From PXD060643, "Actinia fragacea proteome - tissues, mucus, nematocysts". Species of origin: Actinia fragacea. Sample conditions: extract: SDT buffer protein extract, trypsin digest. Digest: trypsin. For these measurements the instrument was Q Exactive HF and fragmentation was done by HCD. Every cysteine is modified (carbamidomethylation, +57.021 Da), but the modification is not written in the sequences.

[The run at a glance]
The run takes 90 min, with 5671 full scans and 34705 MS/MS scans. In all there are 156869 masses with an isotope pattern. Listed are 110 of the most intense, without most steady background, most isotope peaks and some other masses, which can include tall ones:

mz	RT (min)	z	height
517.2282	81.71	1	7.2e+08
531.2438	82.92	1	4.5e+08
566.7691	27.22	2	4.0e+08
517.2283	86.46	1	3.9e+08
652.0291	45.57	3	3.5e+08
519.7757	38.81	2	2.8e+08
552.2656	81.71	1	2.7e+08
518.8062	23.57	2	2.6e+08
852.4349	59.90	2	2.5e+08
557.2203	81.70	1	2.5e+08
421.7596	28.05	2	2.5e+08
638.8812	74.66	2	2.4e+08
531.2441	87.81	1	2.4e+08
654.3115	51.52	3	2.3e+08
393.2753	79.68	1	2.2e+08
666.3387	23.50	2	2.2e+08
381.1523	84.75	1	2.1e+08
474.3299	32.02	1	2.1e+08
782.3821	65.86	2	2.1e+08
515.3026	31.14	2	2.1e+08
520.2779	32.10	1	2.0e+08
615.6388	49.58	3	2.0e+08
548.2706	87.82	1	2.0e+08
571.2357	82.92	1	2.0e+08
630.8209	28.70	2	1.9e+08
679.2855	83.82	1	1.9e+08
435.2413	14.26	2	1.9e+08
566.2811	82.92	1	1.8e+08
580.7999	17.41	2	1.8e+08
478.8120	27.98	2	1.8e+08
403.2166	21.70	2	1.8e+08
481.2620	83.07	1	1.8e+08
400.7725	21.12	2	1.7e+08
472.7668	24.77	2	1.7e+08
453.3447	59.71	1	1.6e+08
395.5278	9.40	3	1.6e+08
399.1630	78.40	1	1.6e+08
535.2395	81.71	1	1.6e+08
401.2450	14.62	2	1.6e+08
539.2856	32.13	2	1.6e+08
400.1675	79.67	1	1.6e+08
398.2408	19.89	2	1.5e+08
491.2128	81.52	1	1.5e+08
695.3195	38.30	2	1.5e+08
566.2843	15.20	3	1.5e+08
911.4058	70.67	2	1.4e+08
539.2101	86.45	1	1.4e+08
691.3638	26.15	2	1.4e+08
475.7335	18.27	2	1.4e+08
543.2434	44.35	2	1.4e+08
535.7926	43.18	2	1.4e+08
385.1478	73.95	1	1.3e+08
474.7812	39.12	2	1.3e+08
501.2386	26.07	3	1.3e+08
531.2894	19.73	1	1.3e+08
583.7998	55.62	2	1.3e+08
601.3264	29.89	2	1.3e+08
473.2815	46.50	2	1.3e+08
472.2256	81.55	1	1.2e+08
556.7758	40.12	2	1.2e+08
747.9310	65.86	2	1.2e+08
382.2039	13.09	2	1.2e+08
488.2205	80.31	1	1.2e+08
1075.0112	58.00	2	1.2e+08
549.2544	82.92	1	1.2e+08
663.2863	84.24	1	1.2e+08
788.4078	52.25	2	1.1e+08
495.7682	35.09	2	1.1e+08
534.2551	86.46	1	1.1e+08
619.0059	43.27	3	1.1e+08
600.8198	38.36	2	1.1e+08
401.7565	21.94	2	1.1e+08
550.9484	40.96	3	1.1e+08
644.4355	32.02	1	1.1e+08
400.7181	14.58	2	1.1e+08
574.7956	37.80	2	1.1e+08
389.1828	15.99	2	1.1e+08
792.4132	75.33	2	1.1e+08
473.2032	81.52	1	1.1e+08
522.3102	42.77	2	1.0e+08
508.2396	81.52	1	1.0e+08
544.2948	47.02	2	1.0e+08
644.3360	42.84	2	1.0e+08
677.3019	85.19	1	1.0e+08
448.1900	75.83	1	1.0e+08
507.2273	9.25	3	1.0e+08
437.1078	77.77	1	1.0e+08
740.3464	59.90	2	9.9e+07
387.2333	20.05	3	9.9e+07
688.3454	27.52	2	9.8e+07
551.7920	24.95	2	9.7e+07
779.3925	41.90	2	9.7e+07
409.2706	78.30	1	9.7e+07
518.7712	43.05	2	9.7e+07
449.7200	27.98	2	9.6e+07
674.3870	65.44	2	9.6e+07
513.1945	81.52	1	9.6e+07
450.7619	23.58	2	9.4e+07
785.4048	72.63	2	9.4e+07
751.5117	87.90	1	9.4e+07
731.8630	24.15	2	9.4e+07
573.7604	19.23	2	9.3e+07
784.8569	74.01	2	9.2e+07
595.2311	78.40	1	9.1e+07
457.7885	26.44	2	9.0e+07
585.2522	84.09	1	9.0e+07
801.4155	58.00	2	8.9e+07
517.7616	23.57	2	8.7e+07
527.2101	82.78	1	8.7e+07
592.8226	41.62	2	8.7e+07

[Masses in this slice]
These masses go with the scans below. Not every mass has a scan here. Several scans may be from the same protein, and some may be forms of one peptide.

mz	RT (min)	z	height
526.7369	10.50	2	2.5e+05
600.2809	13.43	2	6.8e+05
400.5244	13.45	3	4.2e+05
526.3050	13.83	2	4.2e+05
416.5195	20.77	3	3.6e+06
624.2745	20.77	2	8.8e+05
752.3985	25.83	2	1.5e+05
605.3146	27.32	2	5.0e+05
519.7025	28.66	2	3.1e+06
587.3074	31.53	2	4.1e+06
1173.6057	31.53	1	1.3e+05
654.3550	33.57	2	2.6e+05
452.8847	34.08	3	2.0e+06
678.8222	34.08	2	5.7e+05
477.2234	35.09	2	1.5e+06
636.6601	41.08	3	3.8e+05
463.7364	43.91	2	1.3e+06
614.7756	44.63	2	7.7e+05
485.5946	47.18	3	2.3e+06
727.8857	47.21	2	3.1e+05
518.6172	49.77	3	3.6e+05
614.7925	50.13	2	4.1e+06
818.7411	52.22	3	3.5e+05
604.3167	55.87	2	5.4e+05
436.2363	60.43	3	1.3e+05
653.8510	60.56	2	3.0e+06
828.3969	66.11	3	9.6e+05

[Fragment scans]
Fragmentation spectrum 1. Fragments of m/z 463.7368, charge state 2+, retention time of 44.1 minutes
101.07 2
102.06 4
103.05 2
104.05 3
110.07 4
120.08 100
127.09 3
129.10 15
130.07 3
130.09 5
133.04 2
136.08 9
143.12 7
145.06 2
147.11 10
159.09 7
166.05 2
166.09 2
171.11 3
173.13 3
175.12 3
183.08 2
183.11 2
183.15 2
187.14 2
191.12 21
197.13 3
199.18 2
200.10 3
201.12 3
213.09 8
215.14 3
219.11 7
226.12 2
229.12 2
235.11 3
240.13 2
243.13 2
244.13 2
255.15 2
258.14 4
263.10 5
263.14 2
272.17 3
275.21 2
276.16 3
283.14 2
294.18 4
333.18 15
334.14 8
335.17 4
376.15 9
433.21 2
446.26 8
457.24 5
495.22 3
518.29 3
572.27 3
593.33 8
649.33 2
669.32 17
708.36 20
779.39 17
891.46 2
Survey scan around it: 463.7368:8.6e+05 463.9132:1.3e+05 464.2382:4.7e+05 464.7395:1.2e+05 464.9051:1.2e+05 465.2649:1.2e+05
Leading candidate: FADFLGEK (high)
Source protein: glutathione transferase (LOC116306843, A0A6P8J044, Actinia tenebrosa)
Fragment matches: y1 = 147.11 | y2 = 276.16 | y3 = 333.18 | y4 = 446.26 | y5 = 593.33 | y6 = 708.36 | y7 = 779.39 | b2 = 219.11 | b3 = 334.14 | y1-H2O = 129.10 | y1-NH3 = 130.09 | y2-H2O = 258.14 | a2 = 191.12 | internal LG-CO = 143.12 | internal LG = 171.11 | internal DF-CO = 235.11 | internal DF = 263.10 | internal DFLG = 433.21 | E immonium = 102.06 | F immonium = 120.08

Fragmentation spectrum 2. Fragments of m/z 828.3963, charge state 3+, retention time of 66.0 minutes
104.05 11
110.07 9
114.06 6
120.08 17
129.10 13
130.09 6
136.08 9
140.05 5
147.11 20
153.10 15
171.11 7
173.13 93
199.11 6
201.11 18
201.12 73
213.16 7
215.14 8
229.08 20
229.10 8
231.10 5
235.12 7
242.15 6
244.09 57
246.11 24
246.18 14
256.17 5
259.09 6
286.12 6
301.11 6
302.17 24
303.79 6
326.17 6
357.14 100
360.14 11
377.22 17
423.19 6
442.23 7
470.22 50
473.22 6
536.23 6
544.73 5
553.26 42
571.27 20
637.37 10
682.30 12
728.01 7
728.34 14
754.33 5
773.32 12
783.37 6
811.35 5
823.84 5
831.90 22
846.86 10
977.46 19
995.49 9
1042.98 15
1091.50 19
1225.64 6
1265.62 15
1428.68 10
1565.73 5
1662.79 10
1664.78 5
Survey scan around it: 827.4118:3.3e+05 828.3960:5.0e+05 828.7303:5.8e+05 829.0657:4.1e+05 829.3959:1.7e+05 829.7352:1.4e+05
Leading candidate: SITPM[Oxidation]GAFPHYGNVNEDFIMVK (high)
Source protein: 60S ribosomal protein L3-like (LOC116289539, A0A6P8HIE7, Actinia tenebrosa)
Fragment matches: y1 = 147.11 | y2 = 246.18 | y3 = 377.22 | y5 = 637.37 | y8 = 995.49 | y11 = 1265.62 | y12 = 1428.68 | y13 = 1565.73 | y13 2+ = 783.37 | y14 = 1662.79 | y14 2+ = 831.90 | y18 2+ = 1042.98 | y19 2+ = 1091.50 | y19 3+ = 728.01 | b2 = 201.12 | b3 = 302.17 | y1-H2O = 129.10 | y1-NH3 = 130.09 | a2 = 173.13 | internal TP-CO = 171.11 | internal TP = 199.11 | internal IT = 215.14 | internal PH = 235.12 | internal NE = 244.09 | M immonium = 104.05 | H immonium = 110.07 | F immonium = 120.08 | Y immonium = 136.08 | y19 3+ 13C = 728.34

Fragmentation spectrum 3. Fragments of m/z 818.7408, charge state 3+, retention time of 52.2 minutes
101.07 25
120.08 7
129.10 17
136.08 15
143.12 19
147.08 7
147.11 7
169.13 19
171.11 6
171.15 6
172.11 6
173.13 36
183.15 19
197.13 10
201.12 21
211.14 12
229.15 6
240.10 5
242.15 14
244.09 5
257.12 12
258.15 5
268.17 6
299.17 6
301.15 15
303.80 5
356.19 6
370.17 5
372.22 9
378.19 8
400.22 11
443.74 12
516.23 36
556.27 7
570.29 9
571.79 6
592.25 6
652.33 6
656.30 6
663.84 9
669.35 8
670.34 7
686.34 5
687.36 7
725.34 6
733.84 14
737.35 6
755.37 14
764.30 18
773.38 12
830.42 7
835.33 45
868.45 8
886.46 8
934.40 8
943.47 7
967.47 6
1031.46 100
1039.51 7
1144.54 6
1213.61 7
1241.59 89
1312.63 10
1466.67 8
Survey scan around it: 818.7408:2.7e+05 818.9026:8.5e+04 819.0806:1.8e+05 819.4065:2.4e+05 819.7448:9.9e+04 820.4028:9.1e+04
Leading candidate: TVGGGSGASVLQQAPLPVAGDRECQ (high)
Source protein: Chymotrypsinogen B-like (LOC116307993, A0A6P8J8U4, Actinia tenebrosa)
Fragment matches: y1 = 147.08 | y4 = 592.25 | y6 = 764.30 | y7 = 835.33 | y8 = 934.40 | y9 = 1031.46 | y10 = 1144.54 | y11 = 1241.59 | y12 = 1312.63 | b2 = 201.12 | b3 = 258.15 | b7 = 516.23 | b10 = 773.38 | b11 = 886.46 | b14 = 1213.61 | b9-H2O = 656.30 | b10-H2O = 755.37 | b11-H2O = 868.45 | a2 = 173.13 | internal VA-CO = 143.12 | internal PV-CO = 169.13 | internal VA = 171.11 | internal PL-CO = 183.15 | internal PV = 197.13 | internal PL = 211.14 | internal LQ = 242.15 | internal AGD = 244.09 | internal QQ = 257.12 | internal PVA = 268.17 | Q immonium = 101.07

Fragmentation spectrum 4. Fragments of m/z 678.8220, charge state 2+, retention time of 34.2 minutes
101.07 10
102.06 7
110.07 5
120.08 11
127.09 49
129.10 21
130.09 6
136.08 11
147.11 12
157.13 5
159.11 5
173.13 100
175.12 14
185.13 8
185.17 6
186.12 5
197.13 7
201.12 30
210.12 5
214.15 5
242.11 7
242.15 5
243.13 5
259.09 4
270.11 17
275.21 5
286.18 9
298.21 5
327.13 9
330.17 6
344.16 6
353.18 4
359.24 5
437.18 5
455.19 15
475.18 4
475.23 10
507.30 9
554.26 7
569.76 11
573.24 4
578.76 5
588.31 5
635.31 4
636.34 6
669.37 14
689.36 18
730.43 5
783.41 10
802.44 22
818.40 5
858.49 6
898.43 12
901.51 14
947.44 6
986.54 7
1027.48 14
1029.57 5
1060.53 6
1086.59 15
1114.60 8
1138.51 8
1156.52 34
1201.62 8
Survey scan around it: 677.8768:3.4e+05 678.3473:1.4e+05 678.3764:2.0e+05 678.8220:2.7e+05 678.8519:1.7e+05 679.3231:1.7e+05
Leading candidate: SIEEDFETMKK (high)
Source protein: 60S ribosomal protein L3-like (LOC116289539, A0A6P8HIE7, Actinia tenebrosa)
Fragment matches: y1 = 147.11 | y2 = 275.21 | y4 = 507.30 | y5 = 636.34 | y6 = 783.41 | y7 = 898.43 | y8 = 1027.48 | y9 = 1156.52 | y9 2+ = 578.76 | y10 2+ = 635.31 | b2 = 201.12 | b3 = 330.17 | y1-H2O = 129.10 | y1-NH3 = 130.09 | y9-H2O = 1138.51 | y9-H2O 2+ = 569.76 | a2 = 173.13 | E immonium = 102.06 | F immonium = 120.08

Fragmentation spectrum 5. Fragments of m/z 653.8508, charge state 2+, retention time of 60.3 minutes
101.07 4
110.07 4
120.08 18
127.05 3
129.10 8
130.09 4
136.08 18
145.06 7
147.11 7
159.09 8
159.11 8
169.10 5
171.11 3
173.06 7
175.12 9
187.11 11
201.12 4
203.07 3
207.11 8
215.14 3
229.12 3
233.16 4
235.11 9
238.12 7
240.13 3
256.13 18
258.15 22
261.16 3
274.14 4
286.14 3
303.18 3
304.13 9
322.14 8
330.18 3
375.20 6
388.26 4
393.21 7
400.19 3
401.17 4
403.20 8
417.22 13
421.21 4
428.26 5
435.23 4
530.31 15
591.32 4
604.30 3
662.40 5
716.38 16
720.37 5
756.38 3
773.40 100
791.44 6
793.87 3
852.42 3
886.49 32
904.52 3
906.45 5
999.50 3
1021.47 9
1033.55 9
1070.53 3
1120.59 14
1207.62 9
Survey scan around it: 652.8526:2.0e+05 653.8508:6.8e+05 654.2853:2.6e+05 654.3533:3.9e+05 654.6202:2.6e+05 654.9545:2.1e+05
Leading candidate: VSSFIGWINQR (high)
Source protein: Chymotrypsinogen B-like (LOC116307993, A0A6P8J8U4, Actinia tenebrosa)
Fragment matches: y1 = 175.12 | y2 = 303.18 | y3 = 417.22 | y4 = 530.31 | y5 = 716.38 | y6 = 773.40 | y7 = 886.49 | y8 = 1033.55 | y9 = 1120.59 | y10 = 1207.62 | b2 = 187.11 | b3 = 274.14 | b4 = 421.21 | y3-NH3 = 400.19 | y6-NH3 = 756.38 | b2-H2O = 169.10 | b3-H2O = 256.13 | b4-H2O = 403.20 | a2 = 159.11 | a4 = 393.21 | internal IG = 171.11 | internal SF-CO = 207.11 | internal FI-CO = 233.16 | internal SF = 235.11 | internal FI = 261.16 | internal SSF-H2O = 304.13 | internal SSF = 322.14 | internal SSFI = 435.23 | Q immonium = 101.07 | F immonium = 120.08 | W immonium = 159.09

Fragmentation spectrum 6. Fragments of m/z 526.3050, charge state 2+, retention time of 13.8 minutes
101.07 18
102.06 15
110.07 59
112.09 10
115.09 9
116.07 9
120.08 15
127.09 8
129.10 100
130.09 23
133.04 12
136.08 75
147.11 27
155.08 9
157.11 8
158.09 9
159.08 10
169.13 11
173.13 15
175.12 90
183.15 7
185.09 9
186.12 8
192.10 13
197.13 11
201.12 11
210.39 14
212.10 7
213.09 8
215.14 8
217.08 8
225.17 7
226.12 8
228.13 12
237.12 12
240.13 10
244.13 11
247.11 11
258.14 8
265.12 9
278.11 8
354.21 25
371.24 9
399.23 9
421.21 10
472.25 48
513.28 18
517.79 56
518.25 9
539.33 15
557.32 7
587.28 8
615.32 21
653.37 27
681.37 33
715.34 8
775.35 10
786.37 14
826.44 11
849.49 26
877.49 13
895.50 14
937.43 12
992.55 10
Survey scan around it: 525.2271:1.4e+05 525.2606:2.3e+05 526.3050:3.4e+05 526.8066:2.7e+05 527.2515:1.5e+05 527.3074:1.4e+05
Leading candidate: RLENPAPVR (high)
Source protein: 60S ribosomal protein L3-like (LOC116289539, A0A6P8HIE7, Actinia tenebrosa)
Fragment matches: y1 = 175.12 | y3 = 371.24 | y5 = 539.33 | y6 = 653.37 | y8 = 895.50 | b3 = 399.23 | b4 = 513.28 | b6 = 681.37 | b8 = 877.49 | y1-H2O = 157.11 | y1-NH3 = 158.09 | y3-NH3 = 354.21 | a8 = 849.49 | precursor-NH3 2+ = 517.79 | E immonium = 102.06 | R-NH3 immonium = 112.09

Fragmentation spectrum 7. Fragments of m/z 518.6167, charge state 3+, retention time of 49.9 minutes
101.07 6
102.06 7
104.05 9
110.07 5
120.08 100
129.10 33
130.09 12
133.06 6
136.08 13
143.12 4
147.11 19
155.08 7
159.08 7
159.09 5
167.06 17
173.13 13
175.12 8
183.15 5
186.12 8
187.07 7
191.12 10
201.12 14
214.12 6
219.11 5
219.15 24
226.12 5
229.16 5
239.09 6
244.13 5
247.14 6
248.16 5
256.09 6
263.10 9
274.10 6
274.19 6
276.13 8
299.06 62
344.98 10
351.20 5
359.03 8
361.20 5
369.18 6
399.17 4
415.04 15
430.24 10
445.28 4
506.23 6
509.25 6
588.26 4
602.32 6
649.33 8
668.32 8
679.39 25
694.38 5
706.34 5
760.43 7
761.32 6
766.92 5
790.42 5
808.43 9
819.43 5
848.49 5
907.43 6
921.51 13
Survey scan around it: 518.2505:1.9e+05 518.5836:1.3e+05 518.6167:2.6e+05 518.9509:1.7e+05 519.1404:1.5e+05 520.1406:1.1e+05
Leading candidate: VFDASLLEPHANLK (fairly high)
Source protein: glutathione transferase (LOC116306843, A0A6P8J044, Actinia tenebrosa)
Fragment matches: y1 = 147.11 | y4 = 445.28 | y6 = 679.39 | y7 = 808.43 | y8 = 921.51 | b2 = 247.14 | y1-H2O = 129.10 | y1-NH3 = 130.09 | y7-H2O = 790.42 | a2 = 219.15 | internal DAS-H2O = 256.09 | internal DAS = 274.10 | E immonium = 102.06 | H immonium = 110.07 | F immonium = 120.08

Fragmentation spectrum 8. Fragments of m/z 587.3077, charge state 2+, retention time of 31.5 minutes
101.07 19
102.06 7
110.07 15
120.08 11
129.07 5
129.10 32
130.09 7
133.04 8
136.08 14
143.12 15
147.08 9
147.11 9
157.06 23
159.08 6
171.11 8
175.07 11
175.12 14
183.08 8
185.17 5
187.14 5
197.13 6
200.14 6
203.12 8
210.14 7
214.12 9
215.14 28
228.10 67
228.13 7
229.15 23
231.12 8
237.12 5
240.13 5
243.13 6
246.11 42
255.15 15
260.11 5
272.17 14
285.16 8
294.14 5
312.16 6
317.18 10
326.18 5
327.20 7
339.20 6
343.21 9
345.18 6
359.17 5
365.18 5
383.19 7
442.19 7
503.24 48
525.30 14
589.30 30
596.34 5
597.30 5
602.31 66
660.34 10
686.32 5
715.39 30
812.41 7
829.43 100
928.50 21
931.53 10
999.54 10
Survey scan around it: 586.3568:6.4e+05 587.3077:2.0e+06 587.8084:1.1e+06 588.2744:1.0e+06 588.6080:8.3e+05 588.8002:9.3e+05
Leading candidate: SSAVNLVCAPR (high)
Source protein: Chymotrypsinogen B-like (LOC116307993, A0A6P8J8U4, Actinia tenebrosa)
Fragment matches: y1 = 175.12 | y2 = 272.17 | y3 = 343.21 | y4 = 503.24 | y5 = 602.31 | y6 = 715.39 | y7 = 829.43 | y8 = 928.50 | y9 = 999.54 | b2 = 175.07 | b3 = 246.11 | b4 = 345.18 | y2-NH3 = 255.15 | y3-NH3 = 326.18 | y7-NH3 = 812.41 | b2-H2O = 157.06 | b3-H2O = 228.10 | b5-NH3 = 442.19 | a2 = 147.08 | a4 = 317.18 | internal AV-CO = 143.12 | internal SA = 159.08 | internal AV = 171.11 | internal NL-CO = 200.14 | internal VN = 214.12 | internal NL = 228.13 | internal VC = 260.11 | internal AVN = 285.16 | internal VNL = 327.20 | C(cam) immonium = 133.04

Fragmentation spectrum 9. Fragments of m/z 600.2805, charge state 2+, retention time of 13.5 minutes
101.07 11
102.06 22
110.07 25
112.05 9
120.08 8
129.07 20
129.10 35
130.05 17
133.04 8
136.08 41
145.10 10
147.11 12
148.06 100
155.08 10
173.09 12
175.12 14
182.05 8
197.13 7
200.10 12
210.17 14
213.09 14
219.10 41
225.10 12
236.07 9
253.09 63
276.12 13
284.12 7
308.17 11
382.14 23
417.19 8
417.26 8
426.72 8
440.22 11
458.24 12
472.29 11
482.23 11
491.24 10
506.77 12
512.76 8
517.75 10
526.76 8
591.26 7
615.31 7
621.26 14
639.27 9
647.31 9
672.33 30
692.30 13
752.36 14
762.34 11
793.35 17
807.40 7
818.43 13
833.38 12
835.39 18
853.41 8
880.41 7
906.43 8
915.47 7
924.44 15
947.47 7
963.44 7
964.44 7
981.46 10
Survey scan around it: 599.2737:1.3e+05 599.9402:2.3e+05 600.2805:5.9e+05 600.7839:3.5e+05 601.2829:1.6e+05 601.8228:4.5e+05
Leading candidate: DHEKELTAGAE (high)
Source protein: 60S ribosomal protein L3-like (LOC116289539, A0A6P8HIE7, Actinia tenebrosa)
Fragment matches: y1 = 148.06 | y2 = 219.10 | y3 = 276.12 | y8 = 818.43 | y9 = 947.47 | b2 = 253.09 | b3 = 382.14 | b5 = 639.27 | b6 = 752.36 | b7 = 853.41 | b8 = 924.44 | b9 = 981.46 | b9 2+ = 491.24 | b10 2+ = 526.76 | y1-H2O = 130.05 | b5-H2O = 621.26 | b7-H2O = 835.39 | b8-H2O = 906.43 | b9-NH3 = 964.44 | b9-H2O 2+ = 482.23 | b10-H2O 2+ = 517.75 | a2 = 225.10 | internal AG-CO = 101.07 | internal AG = 129.07 | internal TA-CO = 145.10 | internal TA-H2O = 155.08 | internal TA = 173.09 | internal AGA = 200.10 | E immonium = 102.06 | H immonium = 110.07

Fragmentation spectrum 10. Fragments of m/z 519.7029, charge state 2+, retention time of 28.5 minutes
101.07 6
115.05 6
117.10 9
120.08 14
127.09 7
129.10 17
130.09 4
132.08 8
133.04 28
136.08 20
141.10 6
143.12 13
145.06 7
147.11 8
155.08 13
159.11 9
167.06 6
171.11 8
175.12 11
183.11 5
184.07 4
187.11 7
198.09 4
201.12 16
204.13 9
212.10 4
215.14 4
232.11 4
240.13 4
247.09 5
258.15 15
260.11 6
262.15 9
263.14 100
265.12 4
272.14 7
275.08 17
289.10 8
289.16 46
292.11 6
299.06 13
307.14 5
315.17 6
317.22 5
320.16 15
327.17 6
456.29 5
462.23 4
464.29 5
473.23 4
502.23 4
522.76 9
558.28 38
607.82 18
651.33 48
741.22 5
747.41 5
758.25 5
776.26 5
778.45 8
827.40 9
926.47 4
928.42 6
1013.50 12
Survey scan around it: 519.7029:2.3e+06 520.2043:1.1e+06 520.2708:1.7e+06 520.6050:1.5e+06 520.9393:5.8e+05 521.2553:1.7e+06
Leading candidate: GGCQGDSGGPF (low)
Source protein: Chymotrypsinogen B-like (LOC116307993, A0A6P8J8U4, Actinia tenebrosa), if the peptide is right
Fragment matches: y2 = 263.14 | y3 = 320.16 | b2 = 115.05 | b3 = 275.08 | b9 = 776.26 | b9-H2O = 758.25 | a3 = 247.09 | internal GGP = 212.10 | Q immonium = 101.07 | F immonium = 120.08 | C(cam) immonium = 133.04

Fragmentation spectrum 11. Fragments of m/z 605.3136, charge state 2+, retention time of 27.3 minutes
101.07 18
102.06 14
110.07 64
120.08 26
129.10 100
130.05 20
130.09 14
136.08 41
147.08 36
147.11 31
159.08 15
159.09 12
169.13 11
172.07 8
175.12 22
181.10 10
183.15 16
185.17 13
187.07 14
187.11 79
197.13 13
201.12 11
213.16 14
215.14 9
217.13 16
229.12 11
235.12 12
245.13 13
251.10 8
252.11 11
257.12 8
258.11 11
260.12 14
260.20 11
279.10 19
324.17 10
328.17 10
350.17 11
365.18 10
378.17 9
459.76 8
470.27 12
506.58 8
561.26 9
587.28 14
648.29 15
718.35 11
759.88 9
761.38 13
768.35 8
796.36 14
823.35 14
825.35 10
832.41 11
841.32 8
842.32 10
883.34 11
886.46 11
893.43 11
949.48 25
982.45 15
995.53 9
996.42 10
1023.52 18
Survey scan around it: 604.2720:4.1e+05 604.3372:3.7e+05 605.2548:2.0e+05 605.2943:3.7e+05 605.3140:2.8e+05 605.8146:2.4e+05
Leading candidate: KVACIGAWHPA (low)
Source protein: 60S ribosomal protein L3-like (LOC116289539, A0A6P8HIE7, Actinia tenebrosa), if the peptide is right
Fragment matches: y2 = 187.11 | y3 = 324.17 | y9 = 982.45 | b8 = 886.46 | b9 = 1023.52 | a9 = 995.53 | H immonium = 110.07 | W immonium = 159.09

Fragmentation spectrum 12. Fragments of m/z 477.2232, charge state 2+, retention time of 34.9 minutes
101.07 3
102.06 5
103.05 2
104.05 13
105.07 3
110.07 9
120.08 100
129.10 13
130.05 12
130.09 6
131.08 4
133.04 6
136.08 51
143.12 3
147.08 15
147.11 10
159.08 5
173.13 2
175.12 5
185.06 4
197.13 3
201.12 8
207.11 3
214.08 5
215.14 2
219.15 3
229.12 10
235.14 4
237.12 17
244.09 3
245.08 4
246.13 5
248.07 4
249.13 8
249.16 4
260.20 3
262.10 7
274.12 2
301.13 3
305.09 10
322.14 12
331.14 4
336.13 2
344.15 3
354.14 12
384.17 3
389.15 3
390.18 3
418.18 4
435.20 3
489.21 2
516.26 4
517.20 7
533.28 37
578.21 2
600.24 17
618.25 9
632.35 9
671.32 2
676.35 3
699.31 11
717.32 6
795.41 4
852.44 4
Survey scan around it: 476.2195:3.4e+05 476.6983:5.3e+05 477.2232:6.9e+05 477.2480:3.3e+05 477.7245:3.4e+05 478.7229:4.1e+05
Leading candidate: TDHYTVFA (fairly high)
Source protein: Chymotrypsinogen B-like (LOC116307993, A0A6P8J8U4, Actinia tenebrosa)
Fragment matches: y2 = 237.12 | b3 = 354.14 | b4 = 517.20 | b5 = 618.25 | b6 = 717.32 | b3-H2O = 336.13 | b5-H2O = 600.24 | b6-H2O = 699.31 | a4 = 489.21 | internal TV-CO = 173.13 | internal TV = 201.12 | internal HY = 301.13 | H immonium = 110.07 | F immonium = 120.08 | Y immonium = 136.08

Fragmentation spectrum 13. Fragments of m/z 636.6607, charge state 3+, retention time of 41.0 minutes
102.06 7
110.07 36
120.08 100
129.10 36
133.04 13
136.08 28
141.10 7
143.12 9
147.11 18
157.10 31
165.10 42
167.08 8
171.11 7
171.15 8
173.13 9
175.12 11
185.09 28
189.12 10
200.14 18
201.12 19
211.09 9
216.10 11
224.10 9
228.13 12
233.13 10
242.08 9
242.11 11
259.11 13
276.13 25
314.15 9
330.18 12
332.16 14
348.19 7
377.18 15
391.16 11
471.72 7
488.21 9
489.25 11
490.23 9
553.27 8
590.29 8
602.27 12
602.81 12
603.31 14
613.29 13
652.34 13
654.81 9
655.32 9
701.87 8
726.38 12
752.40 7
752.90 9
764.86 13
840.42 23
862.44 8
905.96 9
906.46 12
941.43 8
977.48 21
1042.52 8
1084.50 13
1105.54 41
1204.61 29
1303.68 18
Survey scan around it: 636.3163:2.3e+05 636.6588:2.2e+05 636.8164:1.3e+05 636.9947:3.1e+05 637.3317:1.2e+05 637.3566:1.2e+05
Leading candidate: PSGYTVVVGAHNLYSSTR (high)
Source protein: Chymotrypsinogen B-like (LOC116307993, A0A6P8J8U4, Actinia tenebrosa)
Fragment matches: y1 = 175.12 | y5 = 613.29 | y6 = 726.38 | y7 = 840.42 | y8 = 977.48 | y8 2+ = 489.25 | y10 = 1105.54 | y10 2+ = 553.27 | y11 = 1204.61 | y11 2+ = 602.81 | y12 = 1303.68 | y12 2+ = 652.34 | y13 2+ = 701.87 | y14 2+ = 752.40 | y16 2+ = 862.44 | y17 2+ = 905.96 | b2 = 185.09 | b3 = 242.11 | b2-H2O = 167.08 | b3-H2O = 224.10 | b5-H2O = 488.21 | a2 = 157.10 | internal TV-CO = 173.13 | internal NL-CO = 200.14 | internal TV = 201.12 | internal NL = 228.13 | H immonium = 110.07 | Y immonium = 136.08 | y11 2+ 13C = 603.31 | y14 2+ 13C = 752.90 | y17 2+ 13C = 906.46

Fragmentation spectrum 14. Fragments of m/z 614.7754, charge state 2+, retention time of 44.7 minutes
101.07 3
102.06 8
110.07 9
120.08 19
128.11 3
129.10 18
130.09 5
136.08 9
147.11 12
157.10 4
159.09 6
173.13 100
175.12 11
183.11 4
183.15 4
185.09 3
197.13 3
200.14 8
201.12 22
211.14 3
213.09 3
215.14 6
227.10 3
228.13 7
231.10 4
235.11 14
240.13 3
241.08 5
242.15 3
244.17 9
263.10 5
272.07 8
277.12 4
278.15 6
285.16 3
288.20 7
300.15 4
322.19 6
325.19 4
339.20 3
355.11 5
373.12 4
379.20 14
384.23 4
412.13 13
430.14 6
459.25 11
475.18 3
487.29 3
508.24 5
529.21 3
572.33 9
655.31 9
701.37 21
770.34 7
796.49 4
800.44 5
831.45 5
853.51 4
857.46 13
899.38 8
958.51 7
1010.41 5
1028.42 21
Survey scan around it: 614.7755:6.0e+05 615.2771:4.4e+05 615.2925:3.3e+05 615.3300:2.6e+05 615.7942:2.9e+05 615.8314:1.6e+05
Relative to scan 4, this peptide measures about 128.09 Da lighter. Shared peaks include scan 4's b2 and y1. Moved by the same mass: scan 4's y4 to 379.20 (y3 here), y5 to 508.24 (y4 here), y6 to 655.31 (y5 here), y7 to 770.34 (y6 here), y8 to 899.38 (y7 here).
Leading candidate: SIEEDFETMK (high)
Source protein: 60S ribosomal protein L3-like (LOC116289539, A0A6P8HIE7, Actinia tenebrosa)
Fragment matches: y1 = 147.11 | y2 = 278.15 | y3 = 379.20 | y4 = 508.24 | y5 = 655.31 | y6 = 770.34 | y7 = 899.38 | y8 = 1028.42 | b2 = 201.12 | y1-H2O = 129.10 | y1-NH3 = 130.09 | y8-H2O = 1010.41 | b2-H2O = 183.11 | a2 = 173.13 | internal ET-H2O = 213.09 | internal ET = 231.10 | internal DF-CO = 235.11 | internal DF = 263.10 | internal FE = 277.12 | E immonium = 102.06 | F immonium = 120.08

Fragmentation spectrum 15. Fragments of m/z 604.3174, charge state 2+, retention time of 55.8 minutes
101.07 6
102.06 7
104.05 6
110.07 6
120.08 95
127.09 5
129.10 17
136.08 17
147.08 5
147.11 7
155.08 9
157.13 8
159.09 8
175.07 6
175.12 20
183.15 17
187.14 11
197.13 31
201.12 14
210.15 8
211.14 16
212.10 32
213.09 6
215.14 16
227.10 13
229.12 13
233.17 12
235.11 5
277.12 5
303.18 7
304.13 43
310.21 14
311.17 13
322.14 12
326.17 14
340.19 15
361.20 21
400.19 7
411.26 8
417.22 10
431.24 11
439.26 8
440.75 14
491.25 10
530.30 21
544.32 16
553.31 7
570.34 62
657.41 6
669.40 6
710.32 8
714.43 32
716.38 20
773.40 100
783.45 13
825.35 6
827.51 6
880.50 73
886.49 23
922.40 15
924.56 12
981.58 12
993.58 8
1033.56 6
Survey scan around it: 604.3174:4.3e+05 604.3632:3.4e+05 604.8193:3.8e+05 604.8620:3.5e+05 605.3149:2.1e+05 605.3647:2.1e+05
Compared with scan 5, the neutral mass is about 99.07 Da lighter. Recurring here: that scan's y1, y2, y3, y4, y5, y6, y7 and y8. Shifted by that mass: that scan's b3 to 175.07 (b2 here), b4 to 322.14 (b3 here).
Leading candidate: SSFIGWINQR (high)
Source protein: Chymotrypsinogen B-like (LOC116307993, A0A6P8J8U4, Actinia tenebrosa)
Fragment matches: y1 = 175.12 | y2 = 303.18 | y3 = 417.22 | y4 = 530.30 | y5 = 716.38 | y6 = 773.40 | y7 = 886.49 | y8 = 1033.56 | b2 = 175.07 | b3 = 322.14 | y3-NH3 = 400.19 | b3-H2O = 304.13 | a2 = 147.08 | Q immonium = 101.07 | F immonium = 120.08 | W immonium = 159.09

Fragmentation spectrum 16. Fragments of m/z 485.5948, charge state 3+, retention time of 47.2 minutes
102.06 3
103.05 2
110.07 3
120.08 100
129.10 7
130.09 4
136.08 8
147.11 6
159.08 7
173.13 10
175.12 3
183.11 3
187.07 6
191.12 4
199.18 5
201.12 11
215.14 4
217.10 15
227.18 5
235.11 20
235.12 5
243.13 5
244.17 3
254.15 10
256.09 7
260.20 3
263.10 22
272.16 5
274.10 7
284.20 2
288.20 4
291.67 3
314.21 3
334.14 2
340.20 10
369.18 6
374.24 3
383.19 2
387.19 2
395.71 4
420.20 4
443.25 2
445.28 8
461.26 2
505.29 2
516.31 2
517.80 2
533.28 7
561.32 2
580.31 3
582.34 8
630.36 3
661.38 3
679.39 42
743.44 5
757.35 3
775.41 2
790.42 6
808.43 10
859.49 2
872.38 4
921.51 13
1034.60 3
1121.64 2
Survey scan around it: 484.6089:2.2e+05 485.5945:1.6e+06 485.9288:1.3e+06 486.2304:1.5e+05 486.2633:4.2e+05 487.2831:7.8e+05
Against scan 7, this peptide measures about 99.07 Da lighter. Shared peaks include scan 7's y1, y4, y6, y7 and y8.
Leading candidate: FDASLLEPHANLK (high)
Source protein: glutathione transferase (LOC116306843, A0A6P8J044, Actinia tenebrosa)
Fragment matches: y1 = 147.11 | y2 = 260.20 | y3 = 374.24 | y4 = 445.28 | y5 = 582.34 | y5 2+ = 291.67 | y6 = 679.39 | y6 2+ = 340.20 | y7 = 808.43 | y8 = 921.51 | y8 2+ = 461.26 | y9 = 1034.60 | y9 2+ = 517.80 | y10 = 1121.64 | y10 2+ = 561.32 | b2 = 263.10 | b3 = 334.14 | y1-H2O = 129.10 | y1-NH3 = 130.09 | y7-H2O = 790.42 | y7-H2O 2+ = 395.71 | a2 = 235.11 | internal AS = 159.08 | internal SL-CO = 173.13 | internal SL-H2O = 183.11 | internal DA = 187.07 | internal LL-CO = 199.18 | internal SL = 201.12 | internal LE-CO = 215.14 | internal LL = 227.18 | internal PH = 235.12 | internal LE = 243.13 | internal ASL-H2O = 254.15 | internal DAS-H2O = 256.09 | internal ASL = 272.16 | internal DAS = 274.10 | internal SLL = 314.21 | internal DASL = 387.19 | internal PHAN = 420.20 | internal SLLE = 443.25 | internal PHANL = 533.28 | E immonium = 102.06 | H immonium = 110.07 | F immonium = 120.08

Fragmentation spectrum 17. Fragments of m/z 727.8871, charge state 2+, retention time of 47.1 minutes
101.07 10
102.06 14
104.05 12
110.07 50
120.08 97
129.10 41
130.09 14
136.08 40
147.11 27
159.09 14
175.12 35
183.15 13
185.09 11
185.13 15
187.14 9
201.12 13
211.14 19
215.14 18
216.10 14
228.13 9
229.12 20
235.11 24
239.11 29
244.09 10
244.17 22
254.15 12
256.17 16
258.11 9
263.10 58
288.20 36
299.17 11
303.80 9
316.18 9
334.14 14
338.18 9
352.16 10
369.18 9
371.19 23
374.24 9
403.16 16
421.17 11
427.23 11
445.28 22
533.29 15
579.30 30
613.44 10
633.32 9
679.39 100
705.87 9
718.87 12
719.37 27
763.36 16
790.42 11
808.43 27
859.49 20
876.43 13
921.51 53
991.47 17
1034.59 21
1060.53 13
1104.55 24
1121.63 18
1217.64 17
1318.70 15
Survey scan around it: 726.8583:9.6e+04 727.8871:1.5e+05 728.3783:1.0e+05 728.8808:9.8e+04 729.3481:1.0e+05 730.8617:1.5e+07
The same neutral mass as scan 16, in a different charge state and at about the same time. Recurring here: that scan's y1, y3, y4, y6, y7, y8, y9 and y10.
Leading candidate: FDASLLEPHANLK (high)
Source protein: glutathione transferase (LOC116306843, A0A6P8J044, Actinia tenebrosa)
Fragment matches: y1 = 147.11 | y3 = 374.24 | y4 = 445.28 | y6 = 679.39 | y7 = 808.43 | y8 = 921.51 | y9 = 1034.59 | y10 = 1121.63 | b2 = 263.10 | b3 = 334.14 | b4 = 421.17 | y1-H2O = 129.10 | y1-NH3 = 130.09 | y7-H2O = 790.42 | b4-H2O = 403.16 | a2 = 235.11 | precursor-NH3 2+ = 719.37 | internal SL = 201.12 | internal NL = 228.13 | internal ANL = 299.17 | internal PHANL = 533.29 | E immonium = 102.06 | H immonium = 110.07 | F immonium = 120.08

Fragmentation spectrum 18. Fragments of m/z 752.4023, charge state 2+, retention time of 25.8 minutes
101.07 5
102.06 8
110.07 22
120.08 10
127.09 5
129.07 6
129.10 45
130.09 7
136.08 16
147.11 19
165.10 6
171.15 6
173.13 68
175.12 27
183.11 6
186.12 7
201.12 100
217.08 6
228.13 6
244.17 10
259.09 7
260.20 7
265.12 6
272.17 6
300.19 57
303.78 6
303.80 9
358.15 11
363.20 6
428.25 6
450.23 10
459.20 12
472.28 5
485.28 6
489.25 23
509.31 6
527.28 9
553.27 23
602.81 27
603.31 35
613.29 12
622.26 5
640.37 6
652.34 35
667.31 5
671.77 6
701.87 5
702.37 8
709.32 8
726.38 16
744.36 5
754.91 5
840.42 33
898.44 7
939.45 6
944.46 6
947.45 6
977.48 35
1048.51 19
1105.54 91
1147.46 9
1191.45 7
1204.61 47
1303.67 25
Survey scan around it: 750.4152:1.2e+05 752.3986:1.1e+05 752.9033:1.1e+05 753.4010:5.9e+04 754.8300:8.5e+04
Against scan 13, the neutral mass is about 404.17 Da lighter. Shared peaks include scan 13's y8 2+, y10, y10 2+, y11, y11 2+, y12, y12 2+ and y13 2+.
Leading candidate: TVVVGAHNLYSSTR (high)
Source protein: Chymotrypsinogen B-like (LOC116307993, A0A6P8J8U4, Actinia tenebrosa)
Fragment matches: y1 = 175.12 | y3 = 363.20 | y4 = 450.23 | y5 = 613.29 | y6 = 726.38 | y7 = 840.42 | y8 = 977.48 | y8 2+ = 489.25 | y9 = 1048.51 | y10 = 1105.54 | y10 2+ = 553.27 | y11 = 1204.61 | y11 2+ = 602.81 | y12 = 1303.67 | y12 2+ = 652.34 | y13 2+ = 701.87 | b2 = 201.12 | b3 = 300.19 | b2-H2O = 183.11 | b6-H2O = 509.31 | a2 = 173.13 | internal GA-CO = 101.07 | internal GA = 129.07 | internal NL = 228.13 | H immonium = 110.07 | Y immonium = 136.08 | y11 2+ 13C = 603.31 | y13 2+ 13C = 702.37

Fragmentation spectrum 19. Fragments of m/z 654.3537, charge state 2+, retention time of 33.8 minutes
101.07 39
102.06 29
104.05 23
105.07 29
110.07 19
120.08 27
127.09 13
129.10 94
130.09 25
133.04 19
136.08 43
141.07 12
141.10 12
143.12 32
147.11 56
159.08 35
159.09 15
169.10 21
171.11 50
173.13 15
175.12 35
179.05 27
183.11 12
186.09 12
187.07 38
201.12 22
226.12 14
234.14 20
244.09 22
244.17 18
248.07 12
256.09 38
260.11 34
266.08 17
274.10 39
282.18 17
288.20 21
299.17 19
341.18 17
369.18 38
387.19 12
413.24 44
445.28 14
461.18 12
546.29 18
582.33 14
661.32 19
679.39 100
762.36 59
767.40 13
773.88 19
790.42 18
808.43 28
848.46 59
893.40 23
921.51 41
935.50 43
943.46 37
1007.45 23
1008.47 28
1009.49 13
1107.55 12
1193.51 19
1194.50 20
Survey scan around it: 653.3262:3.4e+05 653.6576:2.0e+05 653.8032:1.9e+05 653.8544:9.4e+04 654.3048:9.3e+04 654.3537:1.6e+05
Against scan 17, this peptide measures about 147.07 Da lighter. The peaks in common include that scan's y1, y4, y6, y7 and y8. Moved by the same mass: that scan's b3 to 187.07 (b2 here), b4 to 274.10 (b3 here).
Leading candidate: DASLLEPHANLK (high)
Source protein: glutathione transferase (LOC116306843, A0A6P8J044, Actinia tenebrosa)
Fragment matches: y1 = 147.11 | y4 = 445.28 | y5 = 582.33 | y6 = 679.39 | y7 = 808.43 | y8 = 921.51 | b2 = 187.07 | b3 = 274.10 | b4 = 387.19 | y1-H2O = 129.10 | y1-NH3 = 130.09 | y7-H2O = 790.42 | b3-H2O = 256.09 | b4-H2O = 369.18 | a2 = 159.08 | internal ANL = 299.17 | E immonium = 102.06 | H immonium = 110.07

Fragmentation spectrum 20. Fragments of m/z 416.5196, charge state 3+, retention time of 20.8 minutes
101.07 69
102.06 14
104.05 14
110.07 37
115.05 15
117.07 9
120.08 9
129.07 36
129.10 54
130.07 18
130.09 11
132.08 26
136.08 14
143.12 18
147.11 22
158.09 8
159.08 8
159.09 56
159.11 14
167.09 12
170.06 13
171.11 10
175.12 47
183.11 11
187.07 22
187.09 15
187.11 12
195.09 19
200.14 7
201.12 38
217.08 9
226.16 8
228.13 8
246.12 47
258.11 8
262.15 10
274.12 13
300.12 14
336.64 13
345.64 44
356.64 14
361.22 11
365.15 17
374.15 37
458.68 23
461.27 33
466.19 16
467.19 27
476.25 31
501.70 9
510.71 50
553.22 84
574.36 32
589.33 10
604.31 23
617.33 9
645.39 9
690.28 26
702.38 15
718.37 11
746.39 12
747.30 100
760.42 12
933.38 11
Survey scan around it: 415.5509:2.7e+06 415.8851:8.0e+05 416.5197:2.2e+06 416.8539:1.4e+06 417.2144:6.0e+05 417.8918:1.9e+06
Leading candidate: GAVSWGHSMCR (high)
Source protein: Chymotrypsinogen B-like (LOC116307993, A0A6P8J8U4, Actinia tenebrosa)
Fragment matches: y1 = 175.12 | y3 = 466.19 | y4 = 553.22 | y5 = 690.28 | y5 2+ = 345.64 | y6 = 747.30 | y6 2+ = 374.15 | y7 = 933.38 | y7 2+ = 467.19 | y8 2+ = 510.71 | b2 = 129.07 | b3 = 228.13 | y1-NH3 = 158.09 | y5-H2O 2+ = 336.64 | y6-H2O 2+ = 365.15 | y7-NH3 2+ = 458.68 | y8-H2O 2+ = 501.70 | a2 = 101.07 | a3 = 200.14 | internal AV-CO = 143.12 | internal VS-CO = 159.11 | internal GH-CO = 167.09 | internal AV = 171.11 | internal VS = 187.11 | internal GH = 195.09 | internal SW-CO = 246.12 | internal SW = 274.12 | M immonium = 104.05 | H immonium = 110.07 | W immonium = 159.09

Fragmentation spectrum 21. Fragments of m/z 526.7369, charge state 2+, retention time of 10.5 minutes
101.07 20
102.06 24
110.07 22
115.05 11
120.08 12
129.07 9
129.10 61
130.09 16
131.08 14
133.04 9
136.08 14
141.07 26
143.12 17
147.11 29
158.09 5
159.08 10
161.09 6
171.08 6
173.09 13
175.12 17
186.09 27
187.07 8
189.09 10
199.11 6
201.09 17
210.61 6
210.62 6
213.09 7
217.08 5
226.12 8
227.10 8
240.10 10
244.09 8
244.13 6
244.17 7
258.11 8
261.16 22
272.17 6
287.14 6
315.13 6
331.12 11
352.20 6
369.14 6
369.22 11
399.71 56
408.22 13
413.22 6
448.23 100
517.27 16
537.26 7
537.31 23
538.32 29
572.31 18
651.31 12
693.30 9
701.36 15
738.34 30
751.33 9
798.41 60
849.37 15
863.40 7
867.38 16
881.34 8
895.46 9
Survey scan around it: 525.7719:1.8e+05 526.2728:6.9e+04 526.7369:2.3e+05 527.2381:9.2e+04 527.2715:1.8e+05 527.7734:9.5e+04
Leading candidate: GGAESNEFNK (high)
Source protein: Gelsolin-like protein 1 (LOC116300249, A0A6P8I8P5, Actinia tenebrosa)
Fragment matches: y1 = 147.11 | y2 = 261.16 | y3 = 408.22 | y4 = 537.26 | y5 = 651.31 | y6 = 738.34 | y7 = 867.38 | b2 = 115.05 | b3 = 186.09 | b4 = 315.13 | y1-H2O = 129.10 | y1-NH3 = 130.09 | y2-NH3 = 244.13 | y7-H2O = 849.37 | a3 = 158.09 | a4 = 287.14 | internal GAE-H2O = 240.10 | internal GAE = 258.11 | internal ESN = 331.12 | E immonium = 102.06 | F immonium = 120.08

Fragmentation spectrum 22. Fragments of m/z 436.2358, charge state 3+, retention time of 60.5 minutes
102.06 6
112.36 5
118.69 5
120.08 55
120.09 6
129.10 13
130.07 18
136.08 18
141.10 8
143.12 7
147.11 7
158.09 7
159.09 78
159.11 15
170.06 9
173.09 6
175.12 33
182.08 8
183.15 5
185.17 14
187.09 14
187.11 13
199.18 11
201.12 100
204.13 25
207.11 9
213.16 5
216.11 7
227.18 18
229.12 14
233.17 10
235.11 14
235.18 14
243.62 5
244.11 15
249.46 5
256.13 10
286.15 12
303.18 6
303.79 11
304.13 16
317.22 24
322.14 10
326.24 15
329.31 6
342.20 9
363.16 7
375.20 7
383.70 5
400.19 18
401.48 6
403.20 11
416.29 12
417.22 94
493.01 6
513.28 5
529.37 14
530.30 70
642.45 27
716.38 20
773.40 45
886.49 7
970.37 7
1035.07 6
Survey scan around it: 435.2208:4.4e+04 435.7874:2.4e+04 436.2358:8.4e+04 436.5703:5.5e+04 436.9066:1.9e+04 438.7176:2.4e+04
The same neutral mass as scan 5, at another charge and at about the same time. Recurring here: that scan's b2, y1, y2, y3, y4, y5, y6 and y7.
Leading candidate: VSSFIGWINQR (high)
Source protein: Chymotrypsinogen B-like (LOC116307993, A0A6P8J8U4, Actinia tenebrosa)
Fragment matches: y1 = 175.12 | y2 = 303.18 | y3 = 417.22 | y4 = 530.30 | y5 = 716.38 | y6 = 773.40 | y7 = 886.49 | b2 = 187.11 | y1-NH3 = 158.09 | y2-NH3 = 286.15 | y3-NH3 = 400.19 | y4-NH3 = 513.28 | b3-H2O = 256.13 | b4-H2O = 403.20 | a2 = 159.11 | internal SF-CO = 207.11 | internal GW-CO = 216.11 | internal SF = 235.11 | internal GW = 244.11 | internal SSF-H2O = 304.13 | internal SSF = 322.14 | F immonium = 120.08 | W immonium = 159.09

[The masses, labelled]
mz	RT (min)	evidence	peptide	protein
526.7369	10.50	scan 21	GGAESNEFNK	Gelsolin-like protein 1 (A0A6P8I8P5)
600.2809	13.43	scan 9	DHEKELTAGAE	60S ribosomal protein L3-like (A0A6P8HIE7)
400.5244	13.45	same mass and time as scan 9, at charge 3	DHEKELTAGAE	60S ribosomal protein L3-like (A0A6P8HIE7)
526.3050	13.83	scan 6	RLENPAPVR	60S ribosomal protein L3-like (A0A6P8HIE7)
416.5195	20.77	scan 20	GAVSWGHSMCR	Chymotrypsinogen B-like (A0A6P8J8U4)
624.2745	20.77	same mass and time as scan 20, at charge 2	GAVSWGHSMCR	Chymotrypsinogen B-like (A0A6P8J8U4)
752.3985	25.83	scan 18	TVVVGAHNLYSSTR	Chymotrypsinogen B-like (A0A6P8J8U4)
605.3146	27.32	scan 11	KVACIGAWHPA (only a guess)	60S ribosomal protein L3-like (A0A6P8HIE7), if the peptide is right
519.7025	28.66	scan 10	GGCQGDSGGPF (uncertain)	Chymotrypsinogen B-like (A0A6P8J8U4), if the peptide is right
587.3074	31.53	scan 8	SSAVNLVCAPR	Chymotrypsinogen B-like (A0A6P8J8U4)
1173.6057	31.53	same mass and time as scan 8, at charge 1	SSAVNLVCAPR	Chymotrypsinogen B-like (A0A6P8J8U4)
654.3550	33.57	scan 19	DASLLEPHANLK	glutathione transferase (A0A6P8J044)
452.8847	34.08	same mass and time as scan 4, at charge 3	SIEEDFETMKK	60S ribosomal protein L3-like (A0A6P8HIE7)
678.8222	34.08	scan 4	SIEEDFETMKK	60S ribosomal protein L3-like (A0A6P8HIE7)
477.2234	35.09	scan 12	TDHYTVFA	Chymotrypsinogen B-like (A0A6P8J8U4)
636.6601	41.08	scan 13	PSGYTVVVGAHNLYSSTR	Chymotrypsinogen B-like (A0A6P8J8U4)
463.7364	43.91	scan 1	FADFLGEK	glutathione transferase (A0A6P8J044)
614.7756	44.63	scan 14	SIEEDFETMK	60S ribosomal protein L3-like (A0A6P8HIE7)
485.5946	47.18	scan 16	FDASLLEPHANLK	glutathione transferase (A0A6P8J044)
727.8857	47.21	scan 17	FDASLLEPHANLK	glutathione transferase (A0A6P8J044)
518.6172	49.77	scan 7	VFDASLLEPHANLK	glutathione transferase (A0A6P8J044)
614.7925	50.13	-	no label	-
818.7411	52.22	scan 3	TVGGGSGASVLQQAPLPVAGDRECQ	Chymotrypsinogen B-like (A0A6P8J8U4)
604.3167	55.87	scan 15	SSFIGWINQR	Chymotrypsinogen B-like (A0A6P8J8U4)
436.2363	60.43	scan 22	VSSFIGWINQR	Chymotrypsinogen B-like (A0A6P8J8U4)
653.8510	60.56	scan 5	VSSFIGWINQR	Chymotrypsinogen B-like (A0A6P8J8U4)
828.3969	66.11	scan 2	SITPM[Oxidation]GAFPHYGNVNEDFIMVK	60S ribosomal protein L3-like (A0A6P8HIE7)

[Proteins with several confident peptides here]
- Scans 1, 7, 16, 17 and 19: 4 peptides of glutathione transferase (LOC116306843, A0A6P8J044, Actinia tenebrosa). These scans cover residues 139-146 and 170-183 of its 217 residues.
- Scans 2, 4, 6, 9 and 14: 5 peptides of 60S ribosomal protein L3-like (LOC116289539, A0A6P8HIE7, Actinia tenebrosa). These scans cover residues 145-155, 201-209, 314-335 and 396-406 of its 406 residues. Scan 11 may belong here too.
- Scans 3, 5, 8, 12, 13, 15, 18, 20 and 22: 8 peptides of Chymotrypsinogen B-like (LOC116307993, A0A6P8J8U4, Actinia tenebrosa). These scans cover residues 76-93, 130-140, 159-183, 228-246 and 248-258 of its 260 residues. Scan 10 may belong here too.